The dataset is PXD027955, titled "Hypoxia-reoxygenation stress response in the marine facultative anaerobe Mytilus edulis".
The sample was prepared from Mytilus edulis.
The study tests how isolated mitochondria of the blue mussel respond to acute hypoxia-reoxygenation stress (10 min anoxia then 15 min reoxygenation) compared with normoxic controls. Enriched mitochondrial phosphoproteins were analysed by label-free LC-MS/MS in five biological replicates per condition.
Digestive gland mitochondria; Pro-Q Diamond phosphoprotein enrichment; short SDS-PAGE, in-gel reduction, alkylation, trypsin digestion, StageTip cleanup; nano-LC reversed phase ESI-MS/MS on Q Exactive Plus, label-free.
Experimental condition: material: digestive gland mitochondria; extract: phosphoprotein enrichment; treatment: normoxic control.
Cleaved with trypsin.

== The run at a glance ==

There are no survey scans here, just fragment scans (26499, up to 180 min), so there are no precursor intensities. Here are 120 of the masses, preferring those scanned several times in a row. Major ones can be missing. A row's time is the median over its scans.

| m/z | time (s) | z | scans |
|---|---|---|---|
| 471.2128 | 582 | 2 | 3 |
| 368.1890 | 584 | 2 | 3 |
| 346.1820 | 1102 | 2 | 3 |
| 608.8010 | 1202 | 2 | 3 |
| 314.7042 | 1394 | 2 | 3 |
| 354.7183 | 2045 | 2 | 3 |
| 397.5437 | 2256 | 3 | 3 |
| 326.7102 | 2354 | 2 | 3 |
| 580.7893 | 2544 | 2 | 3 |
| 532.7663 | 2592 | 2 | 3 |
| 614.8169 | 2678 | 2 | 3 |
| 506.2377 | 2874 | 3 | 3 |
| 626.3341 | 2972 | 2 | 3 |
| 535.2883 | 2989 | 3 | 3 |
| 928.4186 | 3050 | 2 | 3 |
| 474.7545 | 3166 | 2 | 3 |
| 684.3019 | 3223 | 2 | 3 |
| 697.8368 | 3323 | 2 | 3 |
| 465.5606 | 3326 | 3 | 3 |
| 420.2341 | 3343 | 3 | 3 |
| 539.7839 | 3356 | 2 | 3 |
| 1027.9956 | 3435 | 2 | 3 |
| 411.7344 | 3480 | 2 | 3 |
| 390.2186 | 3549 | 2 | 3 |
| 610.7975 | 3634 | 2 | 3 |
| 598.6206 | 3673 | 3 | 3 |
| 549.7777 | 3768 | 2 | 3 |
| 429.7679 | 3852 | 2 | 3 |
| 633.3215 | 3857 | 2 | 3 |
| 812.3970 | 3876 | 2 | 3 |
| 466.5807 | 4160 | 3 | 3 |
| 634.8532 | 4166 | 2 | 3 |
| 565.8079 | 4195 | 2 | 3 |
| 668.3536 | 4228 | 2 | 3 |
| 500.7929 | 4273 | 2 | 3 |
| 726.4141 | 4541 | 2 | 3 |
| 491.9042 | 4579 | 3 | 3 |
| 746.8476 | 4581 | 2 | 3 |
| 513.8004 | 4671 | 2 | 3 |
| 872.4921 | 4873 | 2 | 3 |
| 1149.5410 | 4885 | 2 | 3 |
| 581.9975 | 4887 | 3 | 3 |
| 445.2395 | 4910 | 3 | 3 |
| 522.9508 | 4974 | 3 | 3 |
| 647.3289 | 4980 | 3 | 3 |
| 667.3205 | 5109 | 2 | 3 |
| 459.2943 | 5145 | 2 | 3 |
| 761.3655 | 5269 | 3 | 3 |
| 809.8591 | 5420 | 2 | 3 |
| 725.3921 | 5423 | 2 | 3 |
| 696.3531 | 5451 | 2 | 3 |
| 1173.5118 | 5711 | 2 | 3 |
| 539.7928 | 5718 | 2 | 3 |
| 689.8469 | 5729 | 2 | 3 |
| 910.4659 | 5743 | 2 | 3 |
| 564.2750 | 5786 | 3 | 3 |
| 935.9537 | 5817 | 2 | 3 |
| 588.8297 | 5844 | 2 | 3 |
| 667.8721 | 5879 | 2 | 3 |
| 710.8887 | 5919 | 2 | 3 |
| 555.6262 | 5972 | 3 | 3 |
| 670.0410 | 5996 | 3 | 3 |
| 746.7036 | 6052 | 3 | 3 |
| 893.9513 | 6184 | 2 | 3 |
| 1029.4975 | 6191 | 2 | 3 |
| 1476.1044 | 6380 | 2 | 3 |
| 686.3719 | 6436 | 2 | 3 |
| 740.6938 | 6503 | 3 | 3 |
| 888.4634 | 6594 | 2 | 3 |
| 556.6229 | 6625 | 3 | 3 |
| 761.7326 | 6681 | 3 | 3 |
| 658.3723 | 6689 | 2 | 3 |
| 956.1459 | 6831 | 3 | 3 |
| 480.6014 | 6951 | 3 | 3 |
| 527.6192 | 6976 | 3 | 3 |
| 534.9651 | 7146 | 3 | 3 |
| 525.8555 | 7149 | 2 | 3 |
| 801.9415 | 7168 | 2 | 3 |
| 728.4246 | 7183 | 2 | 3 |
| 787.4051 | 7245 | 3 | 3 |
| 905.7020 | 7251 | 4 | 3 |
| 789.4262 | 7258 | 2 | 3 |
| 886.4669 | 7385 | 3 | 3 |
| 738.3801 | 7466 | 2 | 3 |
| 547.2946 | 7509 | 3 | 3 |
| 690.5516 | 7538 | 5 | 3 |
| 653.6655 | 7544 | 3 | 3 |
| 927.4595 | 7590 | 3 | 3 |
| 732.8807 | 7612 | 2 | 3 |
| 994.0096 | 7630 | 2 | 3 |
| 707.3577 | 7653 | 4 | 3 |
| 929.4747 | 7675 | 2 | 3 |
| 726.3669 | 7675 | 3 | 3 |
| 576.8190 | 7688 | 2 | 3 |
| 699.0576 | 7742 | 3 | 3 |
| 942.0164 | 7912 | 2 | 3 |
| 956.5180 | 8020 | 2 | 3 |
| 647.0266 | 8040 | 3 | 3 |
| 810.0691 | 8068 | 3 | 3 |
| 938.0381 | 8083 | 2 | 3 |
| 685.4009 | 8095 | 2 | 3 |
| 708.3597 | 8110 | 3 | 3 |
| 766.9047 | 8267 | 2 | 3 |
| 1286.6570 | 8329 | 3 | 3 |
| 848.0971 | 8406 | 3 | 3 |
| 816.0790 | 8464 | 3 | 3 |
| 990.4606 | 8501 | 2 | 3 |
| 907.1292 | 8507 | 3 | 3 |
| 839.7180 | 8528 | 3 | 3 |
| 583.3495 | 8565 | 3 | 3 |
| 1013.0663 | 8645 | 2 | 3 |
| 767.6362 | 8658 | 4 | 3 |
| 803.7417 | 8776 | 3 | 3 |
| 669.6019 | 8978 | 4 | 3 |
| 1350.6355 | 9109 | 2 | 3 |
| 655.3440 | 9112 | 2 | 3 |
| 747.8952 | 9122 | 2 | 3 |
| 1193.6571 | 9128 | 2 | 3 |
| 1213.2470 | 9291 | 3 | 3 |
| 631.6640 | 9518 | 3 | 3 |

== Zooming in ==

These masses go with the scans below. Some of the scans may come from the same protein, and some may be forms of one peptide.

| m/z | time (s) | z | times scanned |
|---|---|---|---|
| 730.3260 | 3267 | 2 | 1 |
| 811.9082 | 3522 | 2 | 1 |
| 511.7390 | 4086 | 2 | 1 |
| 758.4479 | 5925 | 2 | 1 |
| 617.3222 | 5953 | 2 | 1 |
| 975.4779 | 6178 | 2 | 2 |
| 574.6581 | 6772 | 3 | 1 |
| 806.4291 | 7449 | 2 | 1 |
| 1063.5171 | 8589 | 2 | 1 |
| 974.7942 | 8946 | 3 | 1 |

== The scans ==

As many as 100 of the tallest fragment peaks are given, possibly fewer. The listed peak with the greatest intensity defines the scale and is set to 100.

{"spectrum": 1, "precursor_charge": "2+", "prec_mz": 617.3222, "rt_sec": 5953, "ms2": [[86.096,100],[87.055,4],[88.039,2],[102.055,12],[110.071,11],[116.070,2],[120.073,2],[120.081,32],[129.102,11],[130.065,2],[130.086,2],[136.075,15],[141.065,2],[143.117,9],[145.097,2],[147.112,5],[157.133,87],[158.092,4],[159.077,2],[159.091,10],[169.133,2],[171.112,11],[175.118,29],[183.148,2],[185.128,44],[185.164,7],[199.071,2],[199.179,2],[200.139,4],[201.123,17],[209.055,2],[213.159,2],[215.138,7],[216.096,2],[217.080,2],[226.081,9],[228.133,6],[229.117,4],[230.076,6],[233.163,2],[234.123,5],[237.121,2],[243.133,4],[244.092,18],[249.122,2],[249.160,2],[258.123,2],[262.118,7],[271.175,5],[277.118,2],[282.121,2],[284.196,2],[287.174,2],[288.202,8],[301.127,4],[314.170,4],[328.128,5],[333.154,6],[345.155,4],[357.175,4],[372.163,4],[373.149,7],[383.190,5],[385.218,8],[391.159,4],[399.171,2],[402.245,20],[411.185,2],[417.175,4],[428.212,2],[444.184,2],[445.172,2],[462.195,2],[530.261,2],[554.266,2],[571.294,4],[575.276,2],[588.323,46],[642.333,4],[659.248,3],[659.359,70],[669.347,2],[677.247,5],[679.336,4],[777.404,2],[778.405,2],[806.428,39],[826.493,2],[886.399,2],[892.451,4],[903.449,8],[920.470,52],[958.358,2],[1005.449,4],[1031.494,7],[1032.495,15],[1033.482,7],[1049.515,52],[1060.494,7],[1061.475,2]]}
Putative IDs:
1) ALENFAWNIR	99%
Peaks accounted for: L/I immonium (86.096) | N immonium (87.055) | E immonium (102.055) | F immonium (120.081) | a2 (157.133) | y1-NH3 (158.092) | W immonium (159.091) | y1 (175.118) | b2 (185.128) | internal NI-CO (200.139) | internal LE-CO (215.138) | internal EN-CO (216.096) | internal EN-H2O (226.081) | internal NI (228.133) | internal NF-CO (234.123) | internal LE (243.133) | internal EN (244.092) | internal AW (258.123) | internal NF (262.118) | y2-NH3 (271.175) | y2 (288.202) | internal WN (301.127) | b3 (314.170) | internal NFA (333.154) | internal LEN (357.175) | internal AWN (372.163) | internal ENF-H2O (373.149) | y3-NH3 (385.218) | internal ENF (391.159) | y3 (402.245) | b4-NH3 (411.185) | b4 (428.212) | internal ENFA (462.195) | y4-NH3 (571.294) | b5 (575.276) | y4 (588.323) | y5-NH3 (642.333) | y5 (659.359) | y6 (806.428) | y7-NH3 (903.449) | y7 (920.470) | y8-H2O (1031.494) | y8-NH3 (1032.495) | y8 (1049.515)

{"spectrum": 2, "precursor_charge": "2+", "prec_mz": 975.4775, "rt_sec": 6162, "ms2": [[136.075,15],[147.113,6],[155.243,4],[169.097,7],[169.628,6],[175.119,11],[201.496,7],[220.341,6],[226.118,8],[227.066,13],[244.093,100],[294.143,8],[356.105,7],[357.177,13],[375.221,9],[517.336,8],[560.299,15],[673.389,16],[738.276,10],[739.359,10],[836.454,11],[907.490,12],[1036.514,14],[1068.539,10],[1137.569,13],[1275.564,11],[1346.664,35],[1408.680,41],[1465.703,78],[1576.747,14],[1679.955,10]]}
Putative IDs:
1) DQLQGPSSTEAYINALDK	99%
Peaks accounted for: Y immonium (136.075) | y1 (147.113) | b2-NH3 (227.066) | b2 (244.093) | b3 (357.177) | y3 (375.221) | y5 (560.299) | y6 (673.389) | y7 (836.454) | y8 (907.490) | y9 (1036.514) | y10 (1137.569) | y13 (1408.680) | y14 (1465.703) | y15-NH3 (1576.747)

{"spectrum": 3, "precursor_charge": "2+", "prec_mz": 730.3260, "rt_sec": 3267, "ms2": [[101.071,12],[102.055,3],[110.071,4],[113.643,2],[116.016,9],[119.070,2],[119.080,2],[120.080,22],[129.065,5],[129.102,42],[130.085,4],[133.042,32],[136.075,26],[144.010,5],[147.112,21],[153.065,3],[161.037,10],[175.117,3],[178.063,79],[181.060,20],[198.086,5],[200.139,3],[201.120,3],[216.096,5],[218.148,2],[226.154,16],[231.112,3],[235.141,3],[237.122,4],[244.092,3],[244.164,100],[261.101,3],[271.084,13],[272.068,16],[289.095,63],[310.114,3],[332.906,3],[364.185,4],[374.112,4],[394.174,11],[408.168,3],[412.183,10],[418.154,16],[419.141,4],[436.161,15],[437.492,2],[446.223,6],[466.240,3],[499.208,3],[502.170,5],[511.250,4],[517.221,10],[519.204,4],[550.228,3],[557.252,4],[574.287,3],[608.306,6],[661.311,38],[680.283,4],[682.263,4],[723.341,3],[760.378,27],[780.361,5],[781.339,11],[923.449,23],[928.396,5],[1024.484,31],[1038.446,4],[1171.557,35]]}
Putative IDs:
1) C[Carbamidomethyl]QFTYVSQSDPK	99%
Peaks accounted for: Q immonium (101.071) | F immonium (120.080) | y1-H2O (129.102) | y1-NH3 (130.085) | a1 (133.042) | Y immonium (136.075) | y1 (147.112) | internal SQ-H2O (198.086) | internal SQ (216.096) | y2-H2O (226.154) | y2 (244.164) | a2 (261.101) | b2-H2O (271.084) | b2-NH3 (272.068) | b2 (289.095) | internal TYV (364.185) | internal FTY-H2O (394.174) | a3 (408.168) | internal FTY (412.183) | b3-H2O (418.154) | b3-NH3 (419.141) | b3 (436.161) | y4 (446.223) | internal FTYV (511.250) | b4-H2O (519.204) | y5-NH3 (557.252) | y5 (574.287) | y6 (661.311) | b5-H2O (682.263) | y7 (760.378) | b6-H2O (781.339) | y8 (923.449) | y9 (1024.484) | y10 (1171.557)

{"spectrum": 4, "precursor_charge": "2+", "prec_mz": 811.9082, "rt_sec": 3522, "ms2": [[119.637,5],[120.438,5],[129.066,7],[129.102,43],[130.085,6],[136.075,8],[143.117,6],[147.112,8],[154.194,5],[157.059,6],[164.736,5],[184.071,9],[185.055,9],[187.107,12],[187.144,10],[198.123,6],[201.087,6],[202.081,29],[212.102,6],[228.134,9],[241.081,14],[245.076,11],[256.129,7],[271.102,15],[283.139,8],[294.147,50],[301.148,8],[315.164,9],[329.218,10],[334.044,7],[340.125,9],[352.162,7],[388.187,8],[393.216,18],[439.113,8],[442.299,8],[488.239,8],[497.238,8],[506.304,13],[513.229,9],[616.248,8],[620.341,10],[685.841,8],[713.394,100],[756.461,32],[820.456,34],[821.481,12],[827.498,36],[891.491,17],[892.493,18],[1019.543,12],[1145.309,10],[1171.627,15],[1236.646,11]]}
Putative IDs:
1) VSNSSEQASLNLVM[Oxidation]K	99%
Peaks accounted for: y1-H2O (129.102) | y1-NH3 (130.085) | y1 (147.112) | b2 (187.107) | b3-H2O (283.139) | y2 (294.147) | b3 (301.148) | internal SLN (315.164) | y3-CH4SO (329.218) | b4 (388.187) | y3 (393.216) | y4-CH4SO (442.299) | y4 (506.304) | y5 (620.341) | y7-CH4SO (756.461) | y7 (820.456) | y8-CH4SO (827.498) | y8 (891.491) | y8 isotope (892.493) | y9 (1019.543) | y11-CH4SO (1171.627)

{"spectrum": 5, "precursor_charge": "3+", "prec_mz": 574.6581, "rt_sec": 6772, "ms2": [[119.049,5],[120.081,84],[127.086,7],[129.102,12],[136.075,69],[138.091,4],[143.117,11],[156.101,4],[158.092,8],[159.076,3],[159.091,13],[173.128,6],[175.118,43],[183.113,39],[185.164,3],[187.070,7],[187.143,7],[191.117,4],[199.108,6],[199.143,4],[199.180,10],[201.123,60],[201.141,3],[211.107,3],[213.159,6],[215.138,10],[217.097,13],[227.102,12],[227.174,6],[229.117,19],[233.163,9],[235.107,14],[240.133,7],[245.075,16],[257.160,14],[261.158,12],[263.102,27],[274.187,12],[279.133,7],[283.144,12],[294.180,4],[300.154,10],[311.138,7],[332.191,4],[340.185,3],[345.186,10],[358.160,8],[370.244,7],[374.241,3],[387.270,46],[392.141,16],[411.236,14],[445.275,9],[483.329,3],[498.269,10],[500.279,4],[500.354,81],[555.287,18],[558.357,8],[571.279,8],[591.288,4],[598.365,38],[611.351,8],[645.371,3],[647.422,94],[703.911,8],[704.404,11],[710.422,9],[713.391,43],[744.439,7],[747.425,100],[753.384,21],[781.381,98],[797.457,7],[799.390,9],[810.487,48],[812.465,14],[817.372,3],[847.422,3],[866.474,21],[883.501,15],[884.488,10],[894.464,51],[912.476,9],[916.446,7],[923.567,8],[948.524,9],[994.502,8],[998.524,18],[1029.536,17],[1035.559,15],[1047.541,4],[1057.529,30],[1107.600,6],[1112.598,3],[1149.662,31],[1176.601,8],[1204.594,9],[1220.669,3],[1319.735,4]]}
Putative IDs:
1) EVSTRPEIYFLLVR	99%
Peaks accounted for: F immonium (120.081) | Y immonium (136.075) | y1-NH3 (158.092) | y1 (175.118) | internal LV-CO (185.164) | internal PE-CO (199.108) | internal LL-CO (199.180) | a2 (201.123) | b2-H2O (211.107) | internal LV (213.159) | internal PE (227.102) | internal LL (227.174) | b2 (229.117) | internal FL-CO (233.163) | y2-NH3 (257.160) | internal FL (261.158) | y2 (274.187) | internal YF-CO (283.144) | internal YF (311.138) | internal PEI (340.185) | internal STR (345.186) | y3-NH3 (370.244) | internal FLL (374.241) | y3 (387.270) | y4-NH3 (483.329) | y4 (500.354) | b5-H2O (555.287) | y5 (647.422) | y11^2+ (703.911) | y12^2+ (747.425) | b7-H2O (781.381) | b7 (799.390) | y6 (810.487) | b8-H2O (894.464) | b8 (912.476) | y7 (923.567) | b9-H2O (1057.529) | y9 (1149.662) | b10-H2O (1204.594)
Probable co-eluting peptide: AMIEKDEVVVIGFFK [z=3] - y2 (294.180) | y4 (498.269) | y5 (611.351) | y6 (710.422) | b7 (817.372) | b8 (916.446)

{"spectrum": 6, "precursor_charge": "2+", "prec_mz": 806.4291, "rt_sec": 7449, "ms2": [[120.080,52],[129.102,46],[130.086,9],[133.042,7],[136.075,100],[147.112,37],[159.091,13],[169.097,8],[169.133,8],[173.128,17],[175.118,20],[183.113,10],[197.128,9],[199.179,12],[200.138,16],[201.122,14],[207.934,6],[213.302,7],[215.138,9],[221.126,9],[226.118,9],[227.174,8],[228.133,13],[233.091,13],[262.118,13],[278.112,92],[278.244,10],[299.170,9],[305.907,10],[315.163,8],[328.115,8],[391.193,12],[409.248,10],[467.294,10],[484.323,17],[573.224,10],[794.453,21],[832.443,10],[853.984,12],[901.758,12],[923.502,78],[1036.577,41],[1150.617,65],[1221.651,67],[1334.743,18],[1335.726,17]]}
Putative IDs:
1) YNLANIEYFPVLR	99%
Peaks accounted for: F immonium (120.080) | Y immonium (136.075) | internal PV-CO (169.133) | y1 (175.118) | internal PV (197.128) | internal NL-CO (200.138) | internal NL (228.133) | b2 (278.112) | internal NLA (299.170) | b3 (391.193) | y4-NH3 (467.294) | y4 (484.323) | y6 (794.453) | y7 (923.502) | y8 (1036.577) | y9 (1150.617) | y10 (1221.651) | y11 (1334.743)

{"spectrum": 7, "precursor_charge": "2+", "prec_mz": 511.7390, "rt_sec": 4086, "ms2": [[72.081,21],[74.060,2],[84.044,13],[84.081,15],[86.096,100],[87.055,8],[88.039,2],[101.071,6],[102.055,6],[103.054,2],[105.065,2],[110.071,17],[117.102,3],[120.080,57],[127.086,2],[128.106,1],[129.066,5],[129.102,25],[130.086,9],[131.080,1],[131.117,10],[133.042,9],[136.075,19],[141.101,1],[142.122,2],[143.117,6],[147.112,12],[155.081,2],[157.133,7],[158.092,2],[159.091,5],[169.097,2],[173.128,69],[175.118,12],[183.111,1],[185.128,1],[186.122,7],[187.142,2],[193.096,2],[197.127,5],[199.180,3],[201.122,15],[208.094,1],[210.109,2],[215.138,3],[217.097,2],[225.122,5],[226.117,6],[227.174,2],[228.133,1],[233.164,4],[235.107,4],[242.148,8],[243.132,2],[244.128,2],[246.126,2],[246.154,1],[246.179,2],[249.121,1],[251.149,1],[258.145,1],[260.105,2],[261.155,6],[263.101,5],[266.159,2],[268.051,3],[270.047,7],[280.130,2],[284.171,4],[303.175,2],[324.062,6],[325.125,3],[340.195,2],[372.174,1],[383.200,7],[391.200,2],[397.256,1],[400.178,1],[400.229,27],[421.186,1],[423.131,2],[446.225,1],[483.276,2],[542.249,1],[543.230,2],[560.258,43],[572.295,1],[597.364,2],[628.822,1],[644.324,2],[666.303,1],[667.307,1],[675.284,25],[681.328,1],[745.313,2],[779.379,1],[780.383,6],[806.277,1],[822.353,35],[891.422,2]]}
Putative IDs:
1) SLFDC[Carbamidomethyl]PGAR	99%
Peaks accounted for: L/I immonium (86.096) | D immonium (88.039) | internal GA-CO (101.071) | F immonium (120.080) | internal PG-CO (127.086) | internal GA (129.066) | C(cam) immonium (133.042) | internal PG (155.081) | y1-NH3 (158.092) | a2 (173.128) | y1 (175.118) | b2-H2O (183.111) | b2 (201.122) | internal PGA (226.117) | internal FD-CO (235.107) | y2 (246.154) | internal FD (263.101) | y3 (303.175) | y4-NH3 (383.200) | y4 (400.229) | internal FDC[Carbamidomethyl] (423.131) | y5-NH3 (543.230) | y5 (560.258) | y6 (675.284) | y7 (822.353)

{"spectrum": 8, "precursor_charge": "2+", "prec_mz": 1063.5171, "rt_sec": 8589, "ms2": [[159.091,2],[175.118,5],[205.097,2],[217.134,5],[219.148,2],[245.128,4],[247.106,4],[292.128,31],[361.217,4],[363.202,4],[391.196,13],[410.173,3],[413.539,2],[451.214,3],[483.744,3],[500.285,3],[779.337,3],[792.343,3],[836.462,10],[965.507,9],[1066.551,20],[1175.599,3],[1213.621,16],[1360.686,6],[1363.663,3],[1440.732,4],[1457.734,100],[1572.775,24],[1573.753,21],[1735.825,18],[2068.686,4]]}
Putative IDs:
1) SGFVYDPFFTEYQALSVR	99%
Peaks accounted for: y1 (175.118) | internal GF (205.097) | internal PF-CO (217.134) | internal PF (245.128) | b3 (292.128) | y3 (361.217) | a4 (363.202) | b4 (391.196) | y7 (836.462) | y8 (965.507) | y9 (1066.551) | y10 (1213.621) | y11 (1360.686) | y12 (1457.734) | y13 (1572.775) | y14 (1735.825)

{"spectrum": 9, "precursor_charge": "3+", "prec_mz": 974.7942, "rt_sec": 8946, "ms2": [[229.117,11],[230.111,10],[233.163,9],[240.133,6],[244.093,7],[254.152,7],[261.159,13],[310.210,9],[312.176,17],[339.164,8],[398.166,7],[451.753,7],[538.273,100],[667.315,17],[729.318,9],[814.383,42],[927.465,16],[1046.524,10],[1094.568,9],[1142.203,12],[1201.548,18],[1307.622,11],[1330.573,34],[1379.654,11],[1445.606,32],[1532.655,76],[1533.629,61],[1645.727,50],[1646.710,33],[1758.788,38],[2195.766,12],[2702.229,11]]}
Putative IDs:
1) GQLGIDGFTQFLLSDEC[Carbamidomethyl]NLFEPEHR	90%
Peaks accounted for: internal ID (229.117) | internal TQ (230.111) | internal FL-CO (233.163) | internal FL (261.159) | y2 (312.176) | b4-NH3 (339.164) | y4 (538.273) | y5 (667.315) | y6 (814.383) | y7 (927.465) | y9 (1201.548) | y10 (1330.573) | y11 (1445.606) | y12 (1532.655) | y13 (1645.727) | y14 (1758.788)

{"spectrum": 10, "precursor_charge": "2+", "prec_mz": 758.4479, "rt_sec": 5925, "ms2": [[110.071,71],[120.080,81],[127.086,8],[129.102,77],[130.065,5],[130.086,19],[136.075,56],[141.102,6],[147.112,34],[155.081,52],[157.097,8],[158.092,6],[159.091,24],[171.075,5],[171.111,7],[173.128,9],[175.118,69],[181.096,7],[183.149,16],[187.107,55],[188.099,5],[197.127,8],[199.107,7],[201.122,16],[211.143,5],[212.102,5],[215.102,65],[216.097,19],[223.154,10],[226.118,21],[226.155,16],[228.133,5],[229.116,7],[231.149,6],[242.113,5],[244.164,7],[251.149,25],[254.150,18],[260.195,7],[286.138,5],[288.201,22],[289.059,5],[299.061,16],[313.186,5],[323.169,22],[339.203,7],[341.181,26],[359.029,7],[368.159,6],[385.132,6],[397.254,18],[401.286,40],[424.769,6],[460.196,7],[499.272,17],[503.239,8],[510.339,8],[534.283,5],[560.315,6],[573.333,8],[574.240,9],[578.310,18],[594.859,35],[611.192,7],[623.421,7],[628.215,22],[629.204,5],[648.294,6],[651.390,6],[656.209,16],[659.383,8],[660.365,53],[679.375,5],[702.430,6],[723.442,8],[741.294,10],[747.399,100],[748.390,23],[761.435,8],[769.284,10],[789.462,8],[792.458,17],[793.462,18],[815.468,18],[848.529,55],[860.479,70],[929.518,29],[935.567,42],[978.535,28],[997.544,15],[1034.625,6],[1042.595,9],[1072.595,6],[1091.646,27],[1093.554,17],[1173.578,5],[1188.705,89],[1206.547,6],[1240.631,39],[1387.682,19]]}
Putative IDs:
1) DVIPGVSPQILHIK	99%
Peaks accounted for: H immonium (110.071) | y1-H2O (129.102) | y1-NH3 (130.086) | y1 (147.112) | a2 (187.107) | b2 (215.102) | internal PGV (254.150) | y2 (260.195) | internal PQI (339.203) | internal PGVS (341.181) | y3 (397.254) | y7^2+ (424.769) | y4 (510.339) | y11^2+ (594.859) | y5 (623.421) | y12^2+ (651.390) | internal PQILHI (702.430) | b8-H2O (747.399) | y7 (848.529) | y8 (935.567) | y9 (1034.625) | y10 (1091.646) | y11 (1188.705)

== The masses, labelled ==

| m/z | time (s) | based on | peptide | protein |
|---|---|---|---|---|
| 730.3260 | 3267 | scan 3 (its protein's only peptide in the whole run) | C[Carbamidomethyl]QFTYVSQSDPK | START domain-containing protein 10 (A0A8S3S0A9) (rests on one peptide) |
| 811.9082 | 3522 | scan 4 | VSNSSEQASLNLVM[Oxidation]K | Phosphoinositide phospholipase C (A0A8S3VD46) |
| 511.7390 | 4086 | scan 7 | SLFDC[Carbamidomethyl]PGAR | SRCR domain-containing protein (A0A8S3T0M2) |
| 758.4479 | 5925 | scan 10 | DVIPGVSPQILHIK | Phosphoinositide phospholipase C (A0A8S3VD46) |
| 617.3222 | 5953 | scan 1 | ALENFAWNIR | Phosphoinositide phospholipase C (A0A8S3VD46) |
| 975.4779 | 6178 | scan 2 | DQLQGPSSTEAYINALDK | Phosphoinositide phospholipase C (A0A8S3VD46) |
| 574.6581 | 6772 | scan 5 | EVSTRPEIYFLLVR | Phosphoinositide phospholipase C (A0A8S3VD46) |
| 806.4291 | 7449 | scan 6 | YNLANIEYFPVLR | SRCR domain-containing protein (A0A8S3T0M2) |
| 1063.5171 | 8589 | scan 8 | SGFVYDPFFTEYQALSVR | SRCR domain-containing protein (A0A8S3T0M2) |
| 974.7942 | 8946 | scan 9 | GQLGIDGFTQFLLSDEC[Carbamidomethyl]NLFEPEHR | Phosphoinositide phospholipase C (A0A8S3VD46) |

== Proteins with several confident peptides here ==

- Scans 1, 2, 4, 5, 9 and 10: 6 peptides of Phosphoinositide phospholipase C (MEDL_67255, A0A8S3VD46). These scans cover residues 65-78, 126-150, 176-193, 473-486, 694-708 and 783-792 of its 981 residues.
- Scans 6, 7 and 8: 3 peptides of SRCR domain-containing protein (MEDL_37371, A0A8S3T0M2). These scans cover residues 228-236, 794-806 and 1131-1148 of its 1239 residues.